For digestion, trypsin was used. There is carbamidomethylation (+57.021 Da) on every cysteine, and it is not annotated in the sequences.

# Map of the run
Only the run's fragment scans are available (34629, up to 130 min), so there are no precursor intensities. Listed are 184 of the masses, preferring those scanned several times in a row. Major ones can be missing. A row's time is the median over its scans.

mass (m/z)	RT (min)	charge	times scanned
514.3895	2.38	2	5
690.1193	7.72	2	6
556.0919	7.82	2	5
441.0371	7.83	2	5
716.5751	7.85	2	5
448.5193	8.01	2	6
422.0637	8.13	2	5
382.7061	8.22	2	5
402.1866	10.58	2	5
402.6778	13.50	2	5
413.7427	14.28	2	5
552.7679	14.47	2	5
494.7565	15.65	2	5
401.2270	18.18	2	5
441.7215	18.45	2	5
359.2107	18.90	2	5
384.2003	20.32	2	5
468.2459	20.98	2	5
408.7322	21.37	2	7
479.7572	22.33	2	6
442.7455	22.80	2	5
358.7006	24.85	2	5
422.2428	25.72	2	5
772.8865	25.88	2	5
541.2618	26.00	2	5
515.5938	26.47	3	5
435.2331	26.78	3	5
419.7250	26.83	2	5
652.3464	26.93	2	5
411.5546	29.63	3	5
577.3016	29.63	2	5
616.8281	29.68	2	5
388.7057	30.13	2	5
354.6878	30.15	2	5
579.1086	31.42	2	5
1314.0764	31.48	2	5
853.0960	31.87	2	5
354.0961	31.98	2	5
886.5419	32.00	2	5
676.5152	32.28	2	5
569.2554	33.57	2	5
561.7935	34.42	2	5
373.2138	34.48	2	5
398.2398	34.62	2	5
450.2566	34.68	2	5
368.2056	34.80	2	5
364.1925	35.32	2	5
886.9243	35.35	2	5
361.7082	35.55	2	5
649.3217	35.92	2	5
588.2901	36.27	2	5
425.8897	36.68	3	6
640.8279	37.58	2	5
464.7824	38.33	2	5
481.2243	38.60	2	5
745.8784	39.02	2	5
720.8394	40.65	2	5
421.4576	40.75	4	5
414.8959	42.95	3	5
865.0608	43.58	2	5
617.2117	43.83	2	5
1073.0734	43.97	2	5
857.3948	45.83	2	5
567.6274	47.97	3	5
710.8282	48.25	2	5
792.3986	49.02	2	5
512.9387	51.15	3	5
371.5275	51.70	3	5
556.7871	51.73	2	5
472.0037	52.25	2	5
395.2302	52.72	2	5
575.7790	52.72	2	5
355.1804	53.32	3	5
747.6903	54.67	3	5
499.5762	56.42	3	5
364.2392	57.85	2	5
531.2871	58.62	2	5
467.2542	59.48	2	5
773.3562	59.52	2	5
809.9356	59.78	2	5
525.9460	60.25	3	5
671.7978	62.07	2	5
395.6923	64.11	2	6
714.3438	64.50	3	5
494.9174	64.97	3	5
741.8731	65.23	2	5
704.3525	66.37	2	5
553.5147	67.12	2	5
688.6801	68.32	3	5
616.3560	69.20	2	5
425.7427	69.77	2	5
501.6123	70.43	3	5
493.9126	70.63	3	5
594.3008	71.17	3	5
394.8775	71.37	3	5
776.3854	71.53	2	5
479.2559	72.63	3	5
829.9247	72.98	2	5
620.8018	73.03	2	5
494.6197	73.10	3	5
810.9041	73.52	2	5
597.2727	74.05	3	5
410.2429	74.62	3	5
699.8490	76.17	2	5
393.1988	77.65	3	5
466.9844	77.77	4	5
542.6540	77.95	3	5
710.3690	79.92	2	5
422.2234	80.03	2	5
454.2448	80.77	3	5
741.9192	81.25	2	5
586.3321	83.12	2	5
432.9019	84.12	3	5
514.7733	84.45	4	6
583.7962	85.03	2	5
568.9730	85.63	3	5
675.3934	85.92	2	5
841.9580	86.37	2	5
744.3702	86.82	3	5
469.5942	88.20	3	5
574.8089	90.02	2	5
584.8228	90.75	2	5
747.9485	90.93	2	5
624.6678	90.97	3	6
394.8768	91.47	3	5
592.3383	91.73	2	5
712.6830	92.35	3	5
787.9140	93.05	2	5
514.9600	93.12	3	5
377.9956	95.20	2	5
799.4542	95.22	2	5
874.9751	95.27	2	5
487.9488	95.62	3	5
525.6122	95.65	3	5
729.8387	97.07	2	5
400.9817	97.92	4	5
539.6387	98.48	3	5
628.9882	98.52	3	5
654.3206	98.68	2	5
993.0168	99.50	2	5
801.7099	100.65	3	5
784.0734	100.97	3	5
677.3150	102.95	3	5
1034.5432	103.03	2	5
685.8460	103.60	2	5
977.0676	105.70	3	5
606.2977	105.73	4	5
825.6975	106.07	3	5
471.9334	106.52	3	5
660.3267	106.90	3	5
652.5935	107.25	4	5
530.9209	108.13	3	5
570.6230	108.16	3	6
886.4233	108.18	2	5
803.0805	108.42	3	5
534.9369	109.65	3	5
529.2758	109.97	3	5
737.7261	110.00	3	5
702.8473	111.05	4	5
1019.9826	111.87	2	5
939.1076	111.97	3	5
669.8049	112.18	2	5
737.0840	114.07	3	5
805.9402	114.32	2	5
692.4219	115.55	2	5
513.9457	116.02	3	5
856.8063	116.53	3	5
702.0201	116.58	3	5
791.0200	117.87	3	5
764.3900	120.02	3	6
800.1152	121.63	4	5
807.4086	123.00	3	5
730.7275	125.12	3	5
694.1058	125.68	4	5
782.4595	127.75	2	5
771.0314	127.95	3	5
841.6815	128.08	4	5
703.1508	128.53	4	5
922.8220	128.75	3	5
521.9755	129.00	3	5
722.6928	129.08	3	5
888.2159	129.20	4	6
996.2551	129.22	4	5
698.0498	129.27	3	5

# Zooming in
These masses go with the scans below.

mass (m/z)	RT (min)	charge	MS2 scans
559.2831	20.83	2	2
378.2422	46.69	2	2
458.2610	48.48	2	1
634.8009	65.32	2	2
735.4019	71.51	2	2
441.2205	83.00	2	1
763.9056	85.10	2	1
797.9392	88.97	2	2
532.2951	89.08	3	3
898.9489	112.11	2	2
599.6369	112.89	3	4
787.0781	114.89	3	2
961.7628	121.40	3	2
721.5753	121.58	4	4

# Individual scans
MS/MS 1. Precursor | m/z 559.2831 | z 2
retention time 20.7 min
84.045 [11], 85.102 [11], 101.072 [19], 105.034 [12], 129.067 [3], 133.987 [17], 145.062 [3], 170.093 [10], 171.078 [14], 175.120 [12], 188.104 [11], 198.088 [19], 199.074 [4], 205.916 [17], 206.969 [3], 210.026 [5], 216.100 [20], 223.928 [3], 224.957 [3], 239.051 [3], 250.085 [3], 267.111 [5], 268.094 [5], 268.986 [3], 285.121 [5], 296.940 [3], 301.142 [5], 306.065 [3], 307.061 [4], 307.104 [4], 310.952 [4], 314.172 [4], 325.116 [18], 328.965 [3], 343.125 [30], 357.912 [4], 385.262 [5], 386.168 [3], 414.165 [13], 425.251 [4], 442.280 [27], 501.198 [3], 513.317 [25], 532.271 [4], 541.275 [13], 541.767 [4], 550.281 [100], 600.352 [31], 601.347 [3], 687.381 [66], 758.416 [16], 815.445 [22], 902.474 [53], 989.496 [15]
Fragment assignments:
| m/z | ion |
|---|---|
| 175.120 | y1 +R |
| 385.262 | y3 +PI |
| 442.280 | y4 +G |
| 513.317 | y5 +A |
| 600.352 | y6 +S |
| 687.381 | y7 +S |
| 758.416 | y8 +A |
| 815.445 | y9 +G |
| 902.474 | y10 +S |
| 989.496 | y11 +S |
| 216.100 | b2 +QS |
| 425.251 | y4-NH3 |
| 198.088 | b2-H2O |
| 199.074 | b2-NH3 |
| 285.121 | b3-H2O |
| 343.125 | b4-NH3 |
| 414.165 | b5-NH3 |
| 501.198 | b6-NH3 |
| 101.072 | a1 |
| 188.104 | a2 |
| 550.281 | precursor-H2O++ |
| 129.067 | int(GA) |
| 145.062 | int(SG) |
| 84.045 | Q-NH3 immonium |
Candidates, best first:
1. QSSGASSAGPIR | 99%

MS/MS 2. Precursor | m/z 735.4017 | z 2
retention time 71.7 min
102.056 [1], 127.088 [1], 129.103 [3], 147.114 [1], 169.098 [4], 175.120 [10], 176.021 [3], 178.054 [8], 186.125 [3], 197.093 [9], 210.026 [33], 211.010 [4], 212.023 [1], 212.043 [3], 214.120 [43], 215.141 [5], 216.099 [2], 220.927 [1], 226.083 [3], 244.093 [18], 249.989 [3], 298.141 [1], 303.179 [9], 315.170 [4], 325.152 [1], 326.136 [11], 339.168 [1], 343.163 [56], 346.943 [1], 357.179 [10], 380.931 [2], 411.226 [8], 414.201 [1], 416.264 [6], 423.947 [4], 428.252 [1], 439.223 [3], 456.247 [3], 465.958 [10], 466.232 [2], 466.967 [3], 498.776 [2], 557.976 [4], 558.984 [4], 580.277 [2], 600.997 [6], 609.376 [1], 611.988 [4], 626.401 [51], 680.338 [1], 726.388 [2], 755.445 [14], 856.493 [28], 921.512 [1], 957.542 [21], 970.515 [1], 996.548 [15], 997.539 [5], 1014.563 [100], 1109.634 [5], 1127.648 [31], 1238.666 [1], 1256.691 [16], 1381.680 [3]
Fragment assignments:
| m/z | ion |
|---|---|
| 175.120 | y1 +R |
| 303.179 | y2 +Q |
| 416.264 | y3 +I |
| 626.401 | y5 +PI |
| 755.445 | y6 +E |
| 856.493 | y7 +T |
| 957.542 | y8 +T |
| 1014.563 | y9 +G |
| 1127.648 | y10 +L |
| 1256.691 | y11 +E |
| 214.120 | b2 +VN |
| 343.163 | b3 +E |
| 456.247 | b4 +L |
| 609.376 | y5-NH3 |
| 996.548 | y9-H2O |
| 997.539 | y9-NH3 |
| 498.776 | y9-H2O++ |
| 1109.634 | y10-H2O |
| 197.093 | b2-NH3 |
| 325.152 | b3-H2O |
| 326.136 | b3-NH3 |
| 439.223 | b4-NH3 |
| 186.125 | a2 |
| 315.170 | a3 |
| 428.252 | a4 |
| 216.099 | int(NE-CO) |
| 226.083 | int(NE-H2O) |
| 244.093 | int(NE) |
| 339.168 | int(NEL-H2O) |
| 357.179 | int(NEL) |
| 414.201 | int(NELG) |
| 102.056 | E immonium |
Candidates, best first:
1. VNELGTTEPIIQR | 99%

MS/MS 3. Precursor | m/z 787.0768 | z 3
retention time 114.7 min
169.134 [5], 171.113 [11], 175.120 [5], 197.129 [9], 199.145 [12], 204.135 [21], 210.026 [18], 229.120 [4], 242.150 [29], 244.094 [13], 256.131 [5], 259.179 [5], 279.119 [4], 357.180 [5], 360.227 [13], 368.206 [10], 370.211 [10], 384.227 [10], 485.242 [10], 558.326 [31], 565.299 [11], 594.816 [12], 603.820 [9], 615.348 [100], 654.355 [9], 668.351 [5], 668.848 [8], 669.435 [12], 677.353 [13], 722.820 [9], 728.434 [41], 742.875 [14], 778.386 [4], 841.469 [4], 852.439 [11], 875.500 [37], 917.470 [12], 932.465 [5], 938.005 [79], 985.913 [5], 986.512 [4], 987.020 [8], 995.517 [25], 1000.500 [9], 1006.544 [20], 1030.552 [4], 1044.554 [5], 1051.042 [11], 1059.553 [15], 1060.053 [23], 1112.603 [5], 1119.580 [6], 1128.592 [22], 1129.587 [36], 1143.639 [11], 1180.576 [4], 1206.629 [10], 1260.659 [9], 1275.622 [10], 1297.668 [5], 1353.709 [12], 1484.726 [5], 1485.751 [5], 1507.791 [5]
Fragment assignments:
| m/z | ion |
|---|---|
| 204.135 | y2 +GK |
| 360.227 | y4 +GV |
| 558.326 | y6 +PT |
| 615.348 | y7 +G |
| 728.434 | y8 +L |
| 875.500 | y9 +F |
| 1006.544 | y10 +M |
| 1297.668 | y13 +GSF |
| 1507.791 | y15 +PI |
| 938.005 | y18++ +PNR |
| 995.517 | y19++ +D |
| 1059.553 | y20++ +Q |
| 242.150 | b3 +AGL |
| 370.211 | b4 +Q |
| 485.242 | b5 +D |
| 852.439 | b8 +PNR |
| 1119.580 | b11 +PIG |
| 1206.629 | b12 +S |
| 603.820 | b12++ |
| 1353.709 | b13 +F |
| 677.353 | b13++ |
| 1484.726 | b14 +M |
| 742.875 | b14++ |
| 1000.500 | b19++ |
| 986.512 | y19-H2O++ |
| 987.020 | y19-NH3++ |
| 1051.042 | y20-NH3++ |
| 932.465 | b9-NH3 |
| 1044.554 | b10-H2O |
| 594.816 | b12-H2O++ |
| 668.351 | b13-H2O++ |
| 668.848 | b13-NH3++ |
| 171.113 | int(GL) |
| 244.094 | int(QD) |
| 256.131 | int(GPT) |
| 279.119 | int(FM) |
| 357.180 | int(LQD) |
| 368.206 | int(PNR) |
| 1060.053 | y20++ isotope |
Candidates, best first:
1. AGLQDPNRPIGSFMFLGPTGVGK | 99%

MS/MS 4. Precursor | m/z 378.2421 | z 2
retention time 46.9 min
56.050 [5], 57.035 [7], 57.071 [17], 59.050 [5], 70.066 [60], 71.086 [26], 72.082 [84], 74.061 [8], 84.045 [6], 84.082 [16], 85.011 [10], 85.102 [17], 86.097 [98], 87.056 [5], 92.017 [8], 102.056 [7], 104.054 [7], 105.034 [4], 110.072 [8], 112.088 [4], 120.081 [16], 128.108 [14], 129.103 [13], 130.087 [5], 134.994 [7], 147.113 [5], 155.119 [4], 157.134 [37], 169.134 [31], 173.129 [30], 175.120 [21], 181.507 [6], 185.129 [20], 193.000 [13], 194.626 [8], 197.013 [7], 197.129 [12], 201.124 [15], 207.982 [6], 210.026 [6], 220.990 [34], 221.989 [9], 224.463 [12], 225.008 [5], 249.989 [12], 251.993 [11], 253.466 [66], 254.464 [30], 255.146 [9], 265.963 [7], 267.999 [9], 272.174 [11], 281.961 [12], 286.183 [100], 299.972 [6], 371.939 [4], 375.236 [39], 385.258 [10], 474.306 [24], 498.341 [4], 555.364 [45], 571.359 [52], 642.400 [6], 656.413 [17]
Fragment assignments:
| m/z | ion |
|---|---|
| 175.120 | y1 +R |
| 272.174 | y2 +P |
| 385.258 | y3 +I |
| 498.341 | y4 +I |
| 555.364 | y5 +G |
| 656.413 | y6 +T |
| 201.124 | b2 +VT |
| 255.146 | y2-NH3 |
| 173.129 | a2 |
| 70.066 | P immonium |
| 72.082 | V immonium |
| 74.061 | T immonium |
| 86.097 | L/I immonium |
| 112.088 | R-NH3 immonium |
Candidates, best first:
1. VTGIIPR | 99%

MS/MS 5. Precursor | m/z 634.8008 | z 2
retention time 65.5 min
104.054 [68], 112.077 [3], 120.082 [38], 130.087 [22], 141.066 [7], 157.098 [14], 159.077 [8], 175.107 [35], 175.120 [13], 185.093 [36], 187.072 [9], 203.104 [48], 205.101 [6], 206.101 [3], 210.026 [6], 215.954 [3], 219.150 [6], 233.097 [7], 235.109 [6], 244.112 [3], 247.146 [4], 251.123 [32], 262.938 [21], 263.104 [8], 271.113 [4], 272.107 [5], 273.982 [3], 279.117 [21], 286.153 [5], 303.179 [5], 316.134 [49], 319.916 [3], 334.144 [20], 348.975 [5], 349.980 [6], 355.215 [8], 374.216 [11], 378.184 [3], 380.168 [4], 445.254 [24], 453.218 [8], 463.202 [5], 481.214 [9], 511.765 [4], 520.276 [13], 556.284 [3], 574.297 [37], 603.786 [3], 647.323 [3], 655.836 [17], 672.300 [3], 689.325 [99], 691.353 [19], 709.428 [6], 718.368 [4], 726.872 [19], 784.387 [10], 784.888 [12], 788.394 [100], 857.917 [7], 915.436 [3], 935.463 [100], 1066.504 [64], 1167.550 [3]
Fragment assignments:
| m/z | ion |
|---|---|
| 175.120 | y1 +R |
| 303.179 | y2 +Q |
| 374.216 | y3 +A |
| 445.254 | y4 +A |
| 574.297 | y5 +E |
| 689.325 | y6 +D |
| 788.394 | y7 +V |
| 935.463 | y8 +F |
| 1066.504 | y9 +M |
| 1167.550 | y10 +T |
| 203.104 | b2 +TT |
| 334.144 | b3 +M |
| 481.214 | b4 +F |
| 286.153 | y2-NH3 |
| 556.284 | y5-H2O |
| 672.300 | y6-NH3 |
| 185.093 | b2-H2O |
| 316.134 | b3-H2O |
| 463.202 | b4-H2O |
| 175.107 | a2 |
| 453.218 | a4 |
| 205.101 | int(TM-CO) |
| 219.150 | int(FV-CO) |
| 233.097 | int(TM) |
| 247.146 | int(FV) |
| 251.123 | int(MF-CO) |
| 279.117 | int(MF) |
| 378.184 | int(MFV) |
| 380.168 | int(TMF) |
| 104.054 | M immonium |
| 120.082 | F immonium |
Candidates, best first:
1. TTMFVDEAAQR | 99%

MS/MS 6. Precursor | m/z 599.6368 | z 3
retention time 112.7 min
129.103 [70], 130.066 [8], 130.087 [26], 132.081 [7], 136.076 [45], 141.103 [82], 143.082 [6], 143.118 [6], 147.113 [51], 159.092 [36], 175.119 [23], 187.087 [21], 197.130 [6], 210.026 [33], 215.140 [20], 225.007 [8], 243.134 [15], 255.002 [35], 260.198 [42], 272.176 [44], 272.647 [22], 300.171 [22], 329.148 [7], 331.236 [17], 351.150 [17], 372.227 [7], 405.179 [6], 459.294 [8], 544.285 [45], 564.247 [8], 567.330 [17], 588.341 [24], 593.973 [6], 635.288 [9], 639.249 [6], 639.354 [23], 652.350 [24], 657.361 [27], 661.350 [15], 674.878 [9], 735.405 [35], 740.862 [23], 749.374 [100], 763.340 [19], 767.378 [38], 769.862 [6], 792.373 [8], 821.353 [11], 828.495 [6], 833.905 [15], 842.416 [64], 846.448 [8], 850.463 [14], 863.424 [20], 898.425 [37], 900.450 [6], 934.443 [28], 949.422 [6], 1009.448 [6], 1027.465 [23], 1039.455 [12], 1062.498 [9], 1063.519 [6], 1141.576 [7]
Fragment assignments:
| m/z | ion |
|---|---|
| 147.113 | y1 +K |
| 260.198 | y2 +L |
| 331.236 | y3 +A |
| 459.294 | y4 +Q |
| 588.341 | y5 +E |
| 735.405 | y6 +F |
| 749.374 | y12++ |
| 842.416 | y13++ +W |
| 300.171 | b2 +LW |
| 934.443 | b7 |
| 1062.498 | b8 +Q |
| 129.103 | y1-H2O |
| 130.087 | y1-NH3 |
| 846.448 | y7-NH3 |
| 740.862 | y12-NH3++ |
| 833.905 | y13-NH3++ |
| 272.176 | a2 |
| 329.148 | int(EAQ) |
| 405.179 | int(QFE) |
| 564.247 | int(YRDE) |
| 136.076 | Y immonium |
| 159.092 | W immonium |
Candidates, best first:
1. LWYRDEAQFEQALK | 99%

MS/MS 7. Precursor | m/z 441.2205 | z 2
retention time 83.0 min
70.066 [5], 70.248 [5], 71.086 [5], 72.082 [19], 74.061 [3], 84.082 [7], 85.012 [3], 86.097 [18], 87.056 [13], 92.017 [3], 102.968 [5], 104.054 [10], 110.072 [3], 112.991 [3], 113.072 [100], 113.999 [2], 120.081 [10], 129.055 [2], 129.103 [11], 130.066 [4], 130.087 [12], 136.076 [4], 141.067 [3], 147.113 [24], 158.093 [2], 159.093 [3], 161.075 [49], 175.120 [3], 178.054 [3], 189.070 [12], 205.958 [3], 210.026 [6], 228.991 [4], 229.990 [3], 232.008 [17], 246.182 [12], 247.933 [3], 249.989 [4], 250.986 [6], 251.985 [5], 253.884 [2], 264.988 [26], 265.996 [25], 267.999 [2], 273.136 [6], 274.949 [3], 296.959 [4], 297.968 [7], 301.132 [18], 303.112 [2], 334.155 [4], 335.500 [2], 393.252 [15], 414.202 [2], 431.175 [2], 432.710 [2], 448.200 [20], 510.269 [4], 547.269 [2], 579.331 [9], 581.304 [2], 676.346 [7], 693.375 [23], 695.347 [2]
Fragment assignments:
| m/z | ion |
|---|---|
| 147.113 | y1 +K |
| 246.182 | y2 +V |
| 393.252 | y3 +F |
| 579.331 | y4 +W |
| 693.375 | y5 +N |
| 189.070 | b2 +GM |
| 303.112 | b3 +N |
| 129.103 | y1-H2O |
| 130.087 | y1-NH3 |
| 676.346 | y5-NH3 |
| 161.075 | a2 |
| 432.710 | precursor-NH3++ |
| 448.200 | int(NWF) |
| 547.269 | int(NWFV) |
| 72.082 | V immonium |
| 84.082 | K-NH3 immonium |
| 87.056 | N immonium |
| 104.054 | M immonium |
| 120.081 | F immonium |
| 159.093 | W immonium |
Candidates, best first:
1. GMNWFVK | 99%

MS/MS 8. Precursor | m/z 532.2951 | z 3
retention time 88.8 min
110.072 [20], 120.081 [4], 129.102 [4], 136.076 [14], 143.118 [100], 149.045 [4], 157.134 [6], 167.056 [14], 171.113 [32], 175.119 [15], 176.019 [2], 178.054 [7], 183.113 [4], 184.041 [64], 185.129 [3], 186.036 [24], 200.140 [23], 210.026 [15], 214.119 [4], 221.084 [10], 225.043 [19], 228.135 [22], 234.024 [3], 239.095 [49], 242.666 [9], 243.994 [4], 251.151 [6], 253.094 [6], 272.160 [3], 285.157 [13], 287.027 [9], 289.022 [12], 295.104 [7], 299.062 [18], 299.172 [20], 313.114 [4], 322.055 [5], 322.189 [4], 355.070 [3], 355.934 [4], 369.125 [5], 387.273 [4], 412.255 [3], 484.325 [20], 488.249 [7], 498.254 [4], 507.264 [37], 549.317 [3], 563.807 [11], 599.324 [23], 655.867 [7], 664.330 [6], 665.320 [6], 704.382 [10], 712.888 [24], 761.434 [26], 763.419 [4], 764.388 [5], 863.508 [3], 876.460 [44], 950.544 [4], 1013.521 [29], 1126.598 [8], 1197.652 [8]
Fragment assignments:
| m/z | ion |
|---|---|
| 175.119 | y1 +R |
| 387.273 | y3 +LV |
| 484.325 | y4 +P |
| 242.666 | y4++ |
| 761.434 | y7 +GGY |
| 876.460 | y8 +D |
| 1013.521 | y9 +H |
| 507.264 | y9++ |
| 1126.598 | y10 +L |
| 563.807 | y10++ |
| 1197.652 | y11 +A |
| 599.324 | y11++ |
| 655.867 | y12++ +I |
| 712.888 | y13++ +N |
| 171.113 | b2 +AV |
| 285.157 | b3 +N |
| 498.254 | y9-H2O++ |
| 704.382 | y13-NH3++ |
| 143.118 | a2 |
| 157.134 | int(IA-CO) |
| 185.129 | int(IA) |
| 200.140 | int(NI-CO) |
| 214.119 | int(VN) |
| 228.135 | int(NI) |
| 251.151 | int(LH) |
| 253.094 | int(HD) |
| 299.172 | int(NIA) |
| 322.189 | int(ALH) |
| 412.255 | int(NIAL) |
| 110.072 | H immonium |
| 136.076 | Y immonium |
Candidates, best first:
1. AVNIALHDGGYPLVR | 99%

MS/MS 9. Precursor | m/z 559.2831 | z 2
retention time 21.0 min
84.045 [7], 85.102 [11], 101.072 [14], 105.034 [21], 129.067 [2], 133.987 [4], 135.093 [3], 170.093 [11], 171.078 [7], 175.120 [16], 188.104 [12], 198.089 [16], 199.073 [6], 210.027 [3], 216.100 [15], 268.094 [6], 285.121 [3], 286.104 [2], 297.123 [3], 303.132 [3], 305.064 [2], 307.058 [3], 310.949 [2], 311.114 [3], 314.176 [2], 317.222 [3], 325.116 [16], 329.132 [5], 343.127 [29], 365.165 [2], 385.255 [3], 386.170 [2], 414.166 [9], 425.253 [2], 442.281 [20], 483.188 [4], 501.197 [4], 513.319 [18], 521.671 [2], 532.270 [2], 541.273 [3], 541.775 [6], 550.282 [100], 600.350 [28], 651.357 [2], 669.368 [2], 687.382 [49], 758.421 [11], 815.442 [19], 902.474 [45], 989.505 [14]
Same precursor as scan 1 and at about the same time. Shared peaks include that scan's y4, y5, y6, y7, y8, y9, y10 and y11.
Fragment assignments:
| m/z | ion |
|---|---|
| 175.120 | y1 +R |
| 385.255 | y3 +PI |
| 442.281 | y4 +G |
| 513.319 | y5 +A |
| 600.350 | y6 +S |
| 687.382 | y7 +S |
| 758.421 | y8 +A |
| 815.442 | y9 +G |
| 902.474 | y10 +S |
| 989.505 | y11 +S |
| 216.100 | b2 +QS |
| 303.132 | b3 +S |
| 425.253 | y4-NH3 |
| 669.368 | y7-H2O |
| 198.089 | b2-H2O |
| 199.073 | b2-NH3 |
| 285.121 | b3-H2O |
| 286.104 | b3-NH3 |
| 343.127 | b4-NH3 |
| 414.166 | b5-NH3 |
| 501.197 | b6-NH3 |
| 101.072 | a1 |
| 188.104 | a2 |
| 550.282 | precursor-H2O++ |
| 129.067 | int(GA) |
| 84.045 | Q-NH3 immonium |
Candidates, best first:
1. QSSGASSAGPIR | 99%

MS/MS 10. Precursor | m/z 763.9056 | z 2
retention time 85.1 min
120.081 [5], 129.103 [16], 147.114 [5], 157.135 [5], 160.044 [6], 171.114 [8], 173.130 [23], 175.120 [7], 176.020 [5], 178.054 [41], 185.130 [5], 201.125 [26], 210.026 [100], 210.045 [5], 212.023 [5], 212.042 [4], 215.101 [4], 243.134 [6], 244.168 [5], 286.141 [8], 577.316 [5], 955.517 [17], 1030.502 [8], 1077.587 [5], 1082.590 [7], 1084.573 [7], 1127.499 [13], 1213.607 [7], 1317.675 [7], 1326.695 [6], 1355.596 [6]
Fragment assignments:
| m/z | ion |
|---|---|
| 147.114 | y1 +K |
| 244.168 | y2 +P |
| 955.517 | y9 |
| 1084.573 | y10 +E |
| 1213.607 | y11 +E |
| 1326.695 | y12 +L |
| 201.125 | b2 +TV |
| 129.103 | y1-H2O |
| 173.130 | a2 |
Candidates, best first:
1. TVLEEGAQIVENPK | 90%

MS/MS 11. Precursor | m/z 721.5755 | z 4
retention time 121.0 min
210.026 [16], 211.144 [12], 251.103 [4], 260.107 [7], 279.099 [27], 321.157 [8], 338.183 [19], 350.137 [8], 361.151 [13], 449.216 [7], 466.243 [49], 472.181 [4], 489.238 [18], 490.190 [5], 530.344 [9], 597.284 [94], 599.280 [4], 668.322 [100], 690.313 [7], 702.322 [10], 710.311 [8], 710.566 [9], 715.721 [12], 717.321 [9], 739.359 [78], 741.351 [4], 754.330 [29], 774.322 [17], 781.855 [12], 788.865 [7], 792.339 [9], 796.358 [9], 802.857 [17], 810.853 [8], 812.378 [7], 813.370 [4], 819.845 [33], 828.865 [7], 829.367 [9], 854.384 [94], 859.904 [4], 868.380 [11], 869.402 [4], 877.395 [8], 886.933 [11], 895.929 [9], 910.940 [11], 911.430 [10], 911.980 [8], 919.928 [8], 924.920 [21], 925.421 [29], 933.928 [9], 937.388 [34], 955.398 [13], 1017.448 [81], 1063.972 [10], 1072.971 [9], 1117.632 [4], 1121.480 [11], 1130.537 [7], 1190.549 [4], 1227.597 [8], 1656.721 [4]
Fragment assignments:
| m/z | ion |
|---|---|
| 338.183 | y2 +YR |
| 466.243 | y3 +Q |
| 597.284 | y4 +M |
| 668.322 | y5 +A |
| 739.359 | y6 +A |
| 854.384 | y7 +D |
| 1017.448 | y8 +Y |
| 1130.537 | y9 +I |
| 1227.597 | y10 +P |
| 792.339 | b7 |
| 955.398 | b8 +Y |
| 1656.721 | b14 |
| 828.865 | b14++ |
| 877.395 | b15++ +P |
| 933.928 | b16++ +I |
| 1072.971 | b18++ +YD |
| 321.157 | y2-NH3 |
| 449.216 | y3-NH3 |
| 490.190 | b5-H2O |
| 774.322 | b7-H2O |
| 937.388 | b8-H2O |
| 1121.480 | b10-H2O |
| 754.330 | b13-H2O++ |
| 819.845 | b14-H2O++ |
| 868.380 | b15-H2O++ |
| 924.920 | b16-H2O++ |
| 925.421 | b16-NH3++ |
| 1063.972 | b18-H2O++ |
| 717.321 | precursor-NH3++++ |
| 211.144 | int(PI) |
| 251.103 | int(YD-CO) |
| 260.107 | int(MQ) |
| 279.099 | int(YD) |
| 350.137 | int(YDA) |
| 489.238 | int(PIYD) |
| 829.367 | b14++ isotope |
Candidates, best first:
1. EGGYTFHYPSKEEMPIYDAAMQYR | 90%

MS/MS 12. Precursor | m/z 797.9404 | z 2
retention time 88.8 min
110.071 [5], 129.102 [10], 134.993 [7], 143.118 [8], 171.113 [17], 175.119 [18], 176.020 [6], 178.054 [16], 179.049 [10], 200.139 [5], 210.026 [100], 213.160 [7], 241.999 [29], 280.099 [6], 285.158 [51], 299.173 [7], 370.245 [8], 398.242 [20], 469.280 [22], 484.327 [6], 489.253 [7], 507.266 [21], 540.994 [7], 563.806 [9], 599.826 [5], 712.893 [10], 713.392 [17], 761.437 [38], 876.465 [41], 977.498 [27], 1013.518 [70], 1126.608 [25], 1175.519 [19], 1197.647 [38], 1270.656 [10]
Same neutral mass as scan 8, in a different charge state and at about the same time. Recurring here: that scan's y7, y8, y9, y9++, y10, y10++, y11 and y13++.
Fragment assignments:
| m/z | ion |
|---|---|
| 175.119 | y1 +R |
| 484.327 | y4 +PLV |
| 761.437 | y7 +GGY |
| 876.465 | y8 +D |
| 1013.518 | y9 +H |
| 507.266 | y9++ |
| 1126.608 | y10 +L |
| 563.806 | y10++ |
| 1197.647 | y11 +A |
| 712.893 | y13++ +NI |
| 171.113 | b2 +AV |
| 285.158 | b3 +N |
| 398.242 | b4 +I |
| 469.280 | b5 +A |
| 370.245 | y3-NH3 |
| 143.118 | a2 |
| 213.160 | int(LV) |
| 299.173 | int(NIA) |
| 110.071 | H immonium |
| 713.392 | y13++ isotope |
Candidates, best first:
1. AVNIALHDGGYPLVR | 99%

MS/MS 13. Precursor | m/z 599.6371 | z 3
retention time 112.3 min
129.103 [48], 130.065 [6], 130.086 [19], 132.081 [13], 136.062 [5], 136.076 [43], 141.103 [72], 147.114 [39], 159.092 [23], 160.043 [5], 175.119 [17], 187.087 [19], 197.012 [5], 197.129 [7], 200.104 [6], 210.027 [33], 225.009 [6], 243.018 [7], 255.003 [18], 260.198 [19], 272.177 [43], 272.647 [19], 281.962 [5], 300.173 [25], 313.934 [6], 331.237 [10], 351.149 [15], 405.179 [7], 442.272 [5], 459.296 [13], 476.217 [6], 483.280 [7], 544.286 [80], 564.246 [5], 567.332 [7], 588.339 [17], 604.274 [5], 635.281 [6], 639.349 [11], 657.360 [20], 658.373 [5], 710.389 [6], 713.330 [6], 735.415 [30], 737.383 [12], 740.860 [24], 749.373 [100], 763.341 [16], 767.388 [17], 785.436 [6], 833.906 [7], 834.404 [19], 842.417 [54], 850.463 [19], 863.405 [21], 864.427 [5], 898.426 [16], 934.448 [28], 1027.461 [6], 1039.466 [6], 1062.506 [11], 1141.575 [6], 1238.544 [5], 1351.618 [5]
Same precursor as scan 6 and at about the same time. The peaks in common include scan 6's y1, y2, y3, y4, y5, y6, y12++ and y13++.
Fragment assignments:
| m/z | ion |
|---|---|
| 147.114 | y1 +K |
| 260.198 | y2 +L |
| 331.237 | y3 +A |
| 459.296 | y4 +Q |
| 588.339 | y5 +E |
| 735.415 | y6 +F |
| 749.373 | y12++ |
| 842.417 | y13++ +W |
| 300.173 | b2 +LW |
| 863.405 | b6 |
| 934.448 | b7 +A |
| 1062.506 | b8 +Q |
| 129.103 | y1-H2O |
| 130.086 | y1-NH3 |
| 442.272 | y4-NH3 |
| 740.860 | y12-NH3++ |
| 833.906 | y13-NH3++ |
| 272.177 | a2 |
| 200.104 | int(AQ) |
| 405.179 | int(QFE) |
| 476.217 | int(EAQF) |
| 564.246 | int(YRDE) |
| 136.076 | Y immonium |
| 159.092 | W immonium |
Candidates, best first:
1. LWYRDEAQFEQALK | 99%

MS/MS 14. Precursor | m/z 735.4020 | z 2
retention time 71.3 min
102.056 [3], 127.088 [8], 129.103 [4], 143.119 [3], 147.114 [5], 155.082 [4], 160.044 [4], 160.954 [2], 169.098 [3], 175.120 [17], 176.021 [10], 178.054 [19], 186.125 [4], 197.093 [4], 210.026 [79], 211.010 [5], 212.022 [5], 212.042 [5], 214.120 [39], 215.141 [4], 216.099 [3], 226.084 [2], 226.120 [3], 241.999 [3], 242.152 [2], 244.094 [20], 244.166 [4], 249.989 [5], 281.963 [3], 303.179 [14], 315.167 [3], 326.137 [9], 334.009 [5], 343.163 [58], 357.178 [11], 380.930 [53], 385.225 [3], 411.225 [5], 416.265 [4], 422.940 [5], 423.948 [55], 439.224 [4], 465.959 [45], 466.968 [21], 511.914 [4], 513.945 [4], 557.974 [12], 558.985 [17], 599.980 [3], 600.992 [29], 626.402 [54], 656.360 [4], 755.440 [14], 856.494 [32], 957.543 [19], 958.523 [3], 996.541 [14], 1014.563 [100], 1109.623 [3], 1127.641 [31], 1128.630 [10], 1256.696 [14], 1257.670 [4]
The same precursor as scan 2 and at about the same time. The peaks in common include that scan's y3, y5, y6, y7, y8, y9, y10 and y11.
Fragment assignments:
| m/z | ion |
|---|---|
| 175.120 | y1 +R |
| 303.179 | y2 +Q |
| 416.265 | y3 +I |
| 626.402 | y5 +PI |
| 755.440 | y6 +E |
| 856.494 | y7 +T |
| 957.543 | y8 +T |
| 1014.563 | y9 +G |
| 1127.641 | y10 +L |
| 1256.696 | y11 +E |
| 214.120 | b2 +VN |
| 343.163 | b3 +E |
| 197.093 | b2-NH3 |
| 326.137 | b3-NH3 |
| 439.224 | b4-NH3 |
| 186.125 | a2 |
| 315.167 | a3 |
| 216.099 | int(NE-CO) |
| 226.084 | int(NE-H2O) |
| 242.152 | int(IQ) |
| 244.094 | int(NE) |
| 357.178 | int(NEL) |
| 102.056 | E immonium |
Candidates, best first:
1. VNELGTTEPIIQR | 99%

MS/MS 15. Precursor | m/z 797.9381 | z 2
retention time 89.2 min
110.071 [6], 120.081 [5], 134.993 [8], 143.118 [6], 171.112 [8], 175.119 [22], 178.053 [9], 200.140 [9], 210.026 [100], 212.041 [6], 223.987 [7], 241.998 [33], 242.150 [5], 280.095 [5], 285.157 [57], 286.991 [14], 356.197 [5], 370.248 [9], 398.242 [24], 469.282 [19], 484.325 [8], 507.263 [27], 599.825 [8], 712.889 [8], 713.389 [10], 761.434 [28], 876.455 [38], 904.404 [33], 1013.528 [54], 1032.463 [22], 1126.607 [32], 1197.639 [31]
The same neutral mass as scan 8, at another charge and at about the same time. Shared peaks include scan 8's y4, y7, y8, y9, y9++, y10, y11 and y13++.
Fragment assignments:
| m/z | ion |
|---|---|
| 175.119 | y1 +R |
| 484.325 | y4 +PLV |
| 761.434 | y7 +GGY |
| 876.455 | y8 +D |
| 1013.528 | y9 +H |
| 507.263 | y9++ |
| 1126.607 | y10 +L |
| 1197.639 | y11 +A |
| 712.889 | y13++ +NI |
| 171.112 | b2 +AV |
| 285.157 | b3 +N |
| 398.242 | b4 +I |
| 469.282 | b5 +A |
| 370.248 | y3-NH3 |
| 143.118 | a2 |
| 110.071 | H immonium |
| 713.389 | y13++ isotope |
Candidates, best first:
1. AVNIALHDGGYPLVR | 99%

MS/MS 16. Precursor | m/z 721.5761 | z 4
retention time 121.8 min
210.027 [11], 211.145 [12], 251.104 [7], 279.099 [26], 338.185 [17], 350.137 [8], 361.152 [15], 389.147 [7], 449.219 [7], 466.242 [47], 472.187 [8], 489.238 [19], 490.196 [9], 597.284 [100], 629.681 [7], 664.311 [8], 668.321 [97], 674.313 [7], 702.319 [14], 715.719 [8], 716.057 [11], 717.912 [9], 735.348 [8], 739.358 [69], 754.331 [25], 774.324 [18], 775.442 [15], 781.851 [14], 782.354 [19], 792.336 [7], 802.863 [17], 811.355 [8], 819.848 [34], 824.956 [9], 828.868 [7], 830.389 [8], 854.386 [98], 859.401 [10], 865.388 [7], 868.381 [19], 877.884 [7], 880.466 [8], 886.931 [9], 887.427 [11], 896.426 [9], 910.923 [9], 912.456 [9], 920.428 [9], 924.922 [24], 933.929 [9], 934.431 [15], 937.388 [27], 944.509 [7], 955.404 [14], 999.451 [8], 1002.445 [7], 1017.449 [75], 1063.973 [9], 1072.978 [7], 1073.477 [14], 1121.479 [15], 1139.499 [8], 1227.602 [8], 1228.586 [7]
Same precursor as scan 11. The peaks in common include that scan's y2, y3, y4, y5, y6, y7, y8 and y10.
Fragment assignments:
| m/z | ion |
|---|---|
| 338.185 | y2 +YR |
| 466.242 | y3 +Q |
| 597.284 | y4 +M |
| 668.321 | y5 +A |
| 739.358 | y6 +A |
| 854.386 | y7 +D |
| 1017.449 | y8 +Y |
| 1227.602 | y10 +PI |
| 792.336 | b7 |
| 955.404 | b8 +Y |
| 1139.499 | b10 +PS |
| 828.868 | b14++ |
| 933.929 | b16++ +PI |
| 1072.978 | b18++ +YD |
| 449.219 | y3-NH3 |
| 999.451 | y8-H2O |
| 735.348 | y12-H2O++ |
| 389.147 | b4-H2O |
| 490.196 | b5-H2O |
| 774.324 | b7-H2O |
| 937.388 | b8-H2O |
| 1121.479 | b10-H2O |
| 754.331 | b13-H2O++ |
| 819.848 | b14-H2O++ |
| 868.381 | b15-H2O++ |
| 924.922 | b16-H2O++ |
| 1063.973 | b18-H2O++ |
| 211.145 | int(PI) |
| 251.104 | int(YD-CO) |
| 279.099 | int(YD) |
| 350.137 | int(YDA) |
| 489.238 | int(PIYD) |
| 702.319 | int(PSKEEM) |
| 934.431 | b16++ isotope |
| 1073.477 | b18++ isotope |
Candidates, best first:
1. EGGYTFHYPSKEEMPIYDAAMQYR | 90%

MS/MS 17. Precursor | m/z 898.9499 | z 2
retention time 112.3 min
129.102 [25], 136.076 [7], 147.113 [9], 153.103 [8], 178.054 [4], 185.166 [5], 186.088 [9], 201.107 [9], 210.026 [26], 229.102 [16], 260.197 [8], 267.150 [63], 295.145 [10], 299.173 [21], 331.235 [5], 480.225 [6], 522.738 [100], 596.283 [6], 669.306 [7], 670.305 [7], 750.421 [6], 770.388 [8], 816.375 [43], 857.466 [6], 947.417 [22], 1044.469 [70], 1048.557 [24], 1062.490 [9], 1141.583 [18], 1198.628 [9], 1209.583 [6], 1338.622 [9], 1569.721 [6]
The same neutral mass as scan 6, at another charge and at about the same time. The peaks in common include scan 6's b8, y1, y2 and y3.
Fragment assignments:
| m/z | ion |
|---|---|
| 147.113 | y1 +K |
| 260.197 | y2 +L |
| 331.235 | y3 +A |
| 1062.490 | b8 |
| 1209.583 | b9 +F |
| 1338.622 | b10 +E |
| 129.102 | y1-H2O |
| 522.738 | b8-H2O++ |
| 596.283 | b9-H2O++ |
| 136.076 | Y immonium |
Candidates, best first:
1. LWYRDEAQFEQALK | 90%

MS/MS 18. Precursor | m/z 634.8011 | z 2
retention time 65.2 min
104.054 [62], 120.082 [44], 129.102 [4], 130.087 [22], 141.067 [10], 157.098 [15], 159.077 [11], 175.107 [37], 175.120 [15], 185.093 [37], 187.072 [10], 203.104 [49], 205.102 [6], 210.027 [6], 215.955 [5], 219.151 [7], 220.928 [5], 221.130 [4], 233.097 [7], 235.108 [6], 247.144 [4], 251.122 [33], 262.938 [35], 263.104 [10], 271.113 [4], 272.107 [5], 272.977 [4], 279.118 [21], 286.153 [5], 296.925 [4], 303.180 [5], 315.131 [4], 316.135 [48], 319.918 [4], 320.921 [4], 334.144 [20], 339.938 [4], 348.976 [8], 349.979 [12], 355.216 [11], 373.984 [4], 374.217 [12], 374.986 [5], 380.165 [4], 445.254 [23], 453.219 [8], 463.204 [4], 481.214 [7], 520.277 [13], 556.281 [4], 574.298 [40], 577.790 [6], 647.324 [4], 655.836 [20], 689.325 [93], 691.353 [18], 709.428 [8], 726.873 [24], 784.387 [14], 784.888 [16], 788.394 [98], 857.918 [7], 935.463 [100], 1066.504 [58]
Same precursor as scan 5 and at about the same time. Shared peaks include scan 5's y2, y3, y4, y5, y6, y7, y8 and y9.
Fragment assignments:
| m/z | ion |
|---|---|
| 175.120 | y1 +R |
| 303.180 | y2 +Q |
| 374.217 | y3 +A |
| 445.254 | y4 +A |
| 574.298 | y5 +E |
| 689.325 | y6 +D |
| 788.394 | y7 +V |
| 935.463 | y8 +F |
| 1066.504 | y9 +M |
| 203.104 | b2 +TT |
| 334.144 | b3 +M |
| 481.214 | b4 +F |
| 286.153 | y2-NH3 |
| 556.281 | y5-H2O |
| 185.093 | b2-H2O |
| 316.135 | b3-H2O |
| 463.204 | b4-H2O |
| 175.107 | a2 |
| 453.219 | a4 |
| 205.102 | int(TM-CO) |
| 219.151 | int(FV-CO) |
| 233.097 | int(TM) |
| 247.144 | int(FV) |
| 251.122 | int(MF-CO) |
| 279.118 | int(MF) |
| 380.165 | int(TMF) |
| 104.054 | M immonium |
| 120.082 | F immonium |
Candidates, best first:
1. TTMFVDEAAQR | 99%

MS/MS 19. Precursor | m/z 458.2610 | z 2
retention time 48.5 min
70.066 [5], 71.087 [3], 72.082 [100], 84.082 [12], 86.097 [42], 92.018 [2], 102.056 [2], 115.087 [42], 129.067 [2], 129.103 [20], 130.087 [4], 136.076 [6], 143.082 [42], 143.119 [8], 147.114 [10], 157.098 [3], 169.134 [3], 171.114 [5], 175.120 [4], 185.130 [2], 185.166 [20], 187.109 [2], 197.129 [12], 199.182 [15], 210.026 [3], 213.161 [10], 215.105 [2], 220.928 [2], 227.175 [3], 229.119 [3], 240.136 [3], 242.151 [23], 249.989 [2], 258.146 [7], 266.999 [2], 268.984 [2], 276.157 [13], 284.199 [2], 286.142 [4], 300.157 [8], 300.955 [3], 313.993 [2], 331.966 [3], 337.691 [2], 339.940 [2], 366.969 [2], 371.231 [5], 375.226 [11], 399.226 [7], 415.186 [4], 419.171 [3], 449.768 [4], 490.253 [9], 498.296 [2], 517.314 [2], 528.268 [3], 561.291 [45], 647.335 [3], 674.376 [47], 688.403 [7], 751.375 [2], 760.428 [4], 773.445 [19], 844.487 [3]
Fragment assignments:
| m/z | ion |
|---|---|
| 147.114 | y1 +K |
| 276.157 | y2 +E |
| 375.226 | y3 +V |
| 490.253 | y4 +D |
| 561.291 | y5 +A |
| 674.376 | y6 +L |
| 337.691 | y6++ |
| 773.445 | y7 +V |
| 844.487 | y8 +A |
| 143.082 | b2 +AA |
| 242.151 | b3 +V |
| 129.103 | y1-H2O |
| 130.087 | y1-NH3 |
| 258.146 | y2-H2O |
| 115.087 | a2 |
| 143.119 | int(AV-CO) |
| 171.114 | int(AV) |
| 185.130 | int(LA) |
| 185.166 | int(VL-CO) |
| 187.109 | int(DV-CO) |
| 213.161 | int(VL) |
| 215.105 | int(DV) |
| 229.119 | int(VE) |
| 284.199 | int(AVL) |
| 286.142 | int(ADV) |
| 300.157 | int(LAD) |
| 399.226 | int(VLAD) |
| 415.186 | int(ADVE) |
| 72.082 | V immonium |
| 84.082 | K-NH3 immonium |
| 86.097 | L/I immonium |
| 102.056 | E immonium |
Candidates, best first:
1. AAVLADVEK | 99%

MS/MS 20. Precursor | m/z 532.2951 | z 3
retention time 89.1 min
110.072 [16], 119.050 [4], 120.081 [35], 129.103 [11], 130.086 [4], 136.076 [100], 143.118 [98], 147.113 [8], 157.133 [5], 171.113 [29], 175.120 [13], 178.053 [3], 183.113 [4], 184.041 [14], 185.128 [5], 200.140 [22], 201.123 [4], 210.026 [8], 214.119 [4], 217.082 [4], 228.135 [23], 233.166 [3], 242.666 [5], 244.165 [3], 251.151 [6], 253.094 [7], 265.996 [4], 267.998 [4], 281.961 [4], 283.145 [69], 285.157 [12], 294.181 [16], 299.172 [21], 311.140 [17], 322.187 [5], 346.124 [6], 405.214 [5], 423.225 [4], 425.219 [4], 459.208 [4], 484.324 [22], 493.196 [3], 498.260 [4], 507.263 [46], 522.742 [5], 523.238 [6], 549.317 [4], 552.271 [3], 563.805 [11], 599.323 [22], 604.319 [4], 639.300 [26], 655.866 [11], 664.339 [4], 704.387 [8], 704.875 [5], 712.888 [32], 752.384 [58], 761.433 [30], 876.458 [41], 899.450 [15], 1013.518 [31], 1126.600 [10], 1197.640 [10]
The same precursor as scan 8 and at about the same time. Recurring here: scan 8's y9, y9++, y10, y10++, y11, y11++, y12++ and y13++.
Fragment assignments:
| m/z | ion |
|---|---|
| 175.120 | y1 +R |
| 484.324 | y4 +PLV |
| 242.666 | y4++ |
| 761.433 | y7 +GGY |
| 876.458 | y8 +D |
| 1013.518 | y9 +H |
| 507.263 | y9++ |
| 1126.600 | y10 +L |
| 563.805 | y10++ |
| 1197.640 | y11 +A |
| 599.323 | y11++ |
| 655.866 | y12++ +I |
| 712.888 | y13++ +N |
| 171.113 | b2 +AV |
| 285.157 | b3 +N |
| 498.260 | y9-H2O++ |
| 143.118 | a2 |
| 157.133 | int(IA-CO) |
| 185.128 | int(IA) |
| 200.140 | int(NI-CO) |
| 214.119 | int(VN) |
| 228.135 | int(NI) |
| 251.151 | int(LH) |
| 253.094 | int(HD) |
| 299.172 | int(NIA) |
| 322.187 | int(ALH) |
| 110.072 | H immonium |
| 136.076 | Y immonium |
Candidates, best first:
1. AVNIALHDGGYPLVR | 99%

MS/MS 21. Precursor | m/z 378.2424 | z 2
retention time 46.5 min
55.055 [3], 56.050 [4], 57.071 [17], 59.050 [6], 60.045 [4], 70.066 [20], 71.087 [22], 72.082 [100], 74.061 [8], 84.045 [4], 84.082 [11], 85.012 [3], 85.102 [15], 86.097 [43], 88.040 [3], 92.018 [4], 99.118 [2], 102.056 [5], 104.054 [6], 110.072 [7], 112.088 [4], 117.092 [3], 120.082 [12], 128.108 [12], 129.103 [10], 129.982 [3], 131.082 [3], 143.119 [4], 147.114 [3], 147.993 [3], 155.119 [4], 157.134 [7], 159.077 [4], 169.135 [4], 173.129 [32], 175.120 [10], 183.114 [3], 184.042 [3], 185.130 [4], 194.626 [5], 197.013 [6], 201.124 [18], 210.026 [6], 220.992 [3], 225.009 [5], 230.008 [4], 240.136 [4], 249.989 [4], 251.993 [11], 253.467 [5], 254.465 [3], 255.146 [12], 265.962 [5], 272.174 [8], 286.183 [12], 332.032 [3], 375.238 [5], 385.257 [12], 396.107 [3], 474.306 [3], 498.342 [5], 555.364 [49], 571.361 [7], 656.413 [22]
Same precursor as scan 4 and at about the same time. Shared peaks include scan 4's b2, y1, y2, y3, y4, y5 and y6.
Fragment assignments:
| m/z | ion |
|---|---|
| 175.120 | y1 +R |
| 272.174 | y2 +P |
| 385.257 | y3 +I |
| 498.342 | y4 +I |
| 555.364 | y5 +G |
| 656.413 | y6 +T |
| 201.124 | b2 +VT |
| 255.146 | y2-NH3 |
| 183.114 | b2-H2O |
| 240.136 | b3-H2O |
| 173.129 | a2 |
| 131.082 | int(TG-CO) |
| 159.077 | int(TG) |
| 70.066 | P immonium |
| 72.082 | V immonium |
| 74.061 | T immonium |
| 86.097 | L/I immonium |
| 112.088 | R-NH3 immonium |
Candidates, best first:
1. VTGIIPR | 99%

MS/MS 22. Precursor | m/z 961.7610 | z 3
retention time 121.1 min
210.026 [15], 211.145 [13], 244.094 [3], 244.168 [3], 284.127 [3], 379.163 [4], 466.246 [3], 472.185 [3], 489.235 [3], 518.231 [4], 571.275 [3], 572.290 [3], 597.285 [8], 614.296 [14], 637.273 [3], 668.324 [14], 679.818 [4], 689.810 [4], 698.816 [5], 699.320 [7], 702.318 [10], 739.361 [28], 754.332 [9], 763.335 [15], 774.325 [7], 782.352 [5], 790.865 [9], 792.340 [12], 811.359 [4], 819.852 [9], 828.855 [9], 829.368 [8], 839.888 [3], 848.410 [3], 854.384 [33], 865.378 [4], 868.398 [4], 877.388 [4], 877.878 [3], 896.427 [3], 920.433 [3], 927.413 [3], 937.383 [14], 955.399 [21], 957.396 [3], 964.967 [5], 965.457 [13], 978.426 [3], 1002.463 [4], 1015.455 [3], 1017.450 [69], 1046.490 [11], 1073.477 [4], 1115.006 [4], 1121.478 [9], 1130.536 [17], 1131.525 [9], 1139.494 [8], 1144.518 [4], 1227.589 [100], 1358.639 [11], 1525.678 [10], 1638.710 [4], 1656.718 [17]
Same neutral mass as scan 11, in a different charge state and at about the same time. Recurring here: that scan's y3, y4, y5, y6, y7, y8, y9 and y10.
Fragment assignments:
| m/z | ion |
|---|---|
| 466.246 | y3 +QYR |
| 597.285 | y4 +M |
| 668.324 | y5 +A |
| 739.361 | y6 +A |
| 854.384 | y7 +D |
| 1017.450 | y8 +Y |
| 1130.536 | y9 +I |
| 1227.589 | y10 +P |
| 614.296 | y10++ |
| 1358.639 | y11 +M |
| 679.818 | y11++ |
| 964.967 | y16++ |
| 1046.490 | y17++ +Y |
| 1115.006 | y18++ +H |
| 244.094 | b3 +EGG |
| 792.340 | b7 |
| 955.399 | b8 +Y |
| 1139.494 | b10 +PS |
| 698.816 | b12++ +KE |
| 1525.678 | b13 +E |
| 763.335 | b13++ |
| 1656.718 | b14 +M |
| 828.855 | b14++ |
| 877.388 | b15++ +P |
| 1015.455 | b17++ +IY |
| 637.273 | b6-H2O |
| 774.325 | b7-H2O |
| 937.383 | b8-H2O |
| 1121.478 | b10-H2O |
| 689.810 | b12-H2O++ |
| 754.332 | b13-H2O++ |
| 1638.710 | b14-H2O |
| 819.852 | b14-H2O++ |
| 211.145 | int(PI) |
| 379.163 | int(GGYT) |
| 489.235 | int(PIYD) |
| 518.231 | int(KEEM) |
| 571.275 | int(PSKEE) |
| 702.318 | int(PSKEEM) |
| 699.320 | b12++ isotope |
Candidates, best first:
1. EGGYTFHYPSKEEMPIYDAAMQYR | 99%

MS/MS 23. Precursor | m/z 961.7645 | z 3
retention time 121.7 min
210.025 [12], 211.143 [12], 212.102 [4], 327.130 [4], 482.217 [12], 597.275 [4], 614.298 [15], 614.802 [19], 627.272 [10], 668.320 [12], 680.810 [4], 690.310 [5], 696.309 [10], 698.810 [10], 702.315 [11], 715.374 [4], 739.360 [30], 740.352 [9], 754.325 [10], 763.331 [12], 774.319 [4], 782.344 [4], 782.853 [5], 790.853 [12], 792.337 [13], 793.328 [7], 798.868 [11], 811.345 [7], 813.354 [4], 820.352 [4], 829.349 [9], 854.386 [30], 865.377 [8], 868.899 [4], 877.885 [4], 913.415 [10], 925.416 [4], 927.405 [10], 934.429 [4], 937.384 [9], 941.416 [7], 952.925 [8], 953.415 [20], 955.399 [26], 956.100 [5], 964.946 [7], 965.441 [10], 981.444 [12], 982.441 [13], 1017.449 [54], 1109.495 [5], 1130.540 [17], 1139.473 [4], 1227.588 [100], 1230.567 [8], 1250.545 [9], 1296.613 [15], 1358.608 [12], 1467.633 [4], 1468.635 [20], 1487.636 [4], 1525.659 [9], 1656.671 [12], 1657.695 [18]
The same neutral mass as scan 11, at another charge. Recurring here: that scan's b8, y4, y5, y6, y7, y8, y9 and y10.
Fragment assignments:
| m/z | ion |
|---|---|
| 597.275 | y4 |
| 668.320 | y5 +A |
| 739.360 | y6 +A |
| 854.386 | y7 +D |
| 1017.449 | y8 +Y |
| 1130.540 | y9 +I |
| 1227.588 | y10 +P |
| 614.298 | y10++ |
| 1358.608 | y11 +M |
| 964.946 | y16++ |
| 792.337 | b7 |
| 955.399 | b8 +Y |
| 1139.473 | b10 +PS |
| 698.810 | b12++ +KE |
| 1525.659 | b13 +E |
| 763.331 | b13++ |
| 1656.671 | b14 +M |
| 1230.567 | y20-NH3++ |
| 774.319 | b7-H2O |
| 937.384 | b8-H2O |
| 1250.545 | b11-NH3 |
| 690.310 | b12-NH3++ |
| 754.325 | b13-H2O++ |
| 820.352 | b14-NH3++ |
| 925.416 | b16-NH3++ |
| 927.405 | a8 |
| 956.100 | precursor-NH3+++ |
| 211.143 | int(PI) |
| 702.315 | int(PSKEEM) |
| 614.802 | y10++ isotope |
| 965.441 | y16++ isotope |
Candidates, best first:
1. EGGYTFHYPSKEEMPIYDAAMQYR | 99%

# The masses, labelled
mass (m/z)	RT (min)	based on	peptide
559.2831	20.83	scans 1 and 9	QSSGASSAGPIR
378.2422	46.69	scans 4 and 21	VTGIIPR
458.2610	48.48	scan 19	AAVLADVEK
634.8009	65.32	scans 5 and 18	TTMFVDEAAQR
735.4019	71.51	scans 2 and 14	VNELGTTEPIIQR
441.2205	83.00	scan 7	GMNWFVK
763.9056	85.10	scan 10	TVLEEGAQIVENPK
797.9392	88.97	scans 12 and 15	AVNIALHDGGYPLVR
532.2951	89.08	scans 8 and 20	AVNIALHDGGYPLVR
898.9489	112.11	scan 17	LWYRDEAQFEQALK
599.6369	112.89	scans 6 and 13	LWYRDEAQFEQALK
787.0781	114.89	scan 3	AGLQDPNRPIGSFMFLGPTGVGK
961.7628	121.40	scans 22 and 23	EGGYTFHYPSKEEMPIYDAAMQYR
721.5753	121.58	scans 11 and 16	EGGYTFHYPSKEEMPIYDAAMQYR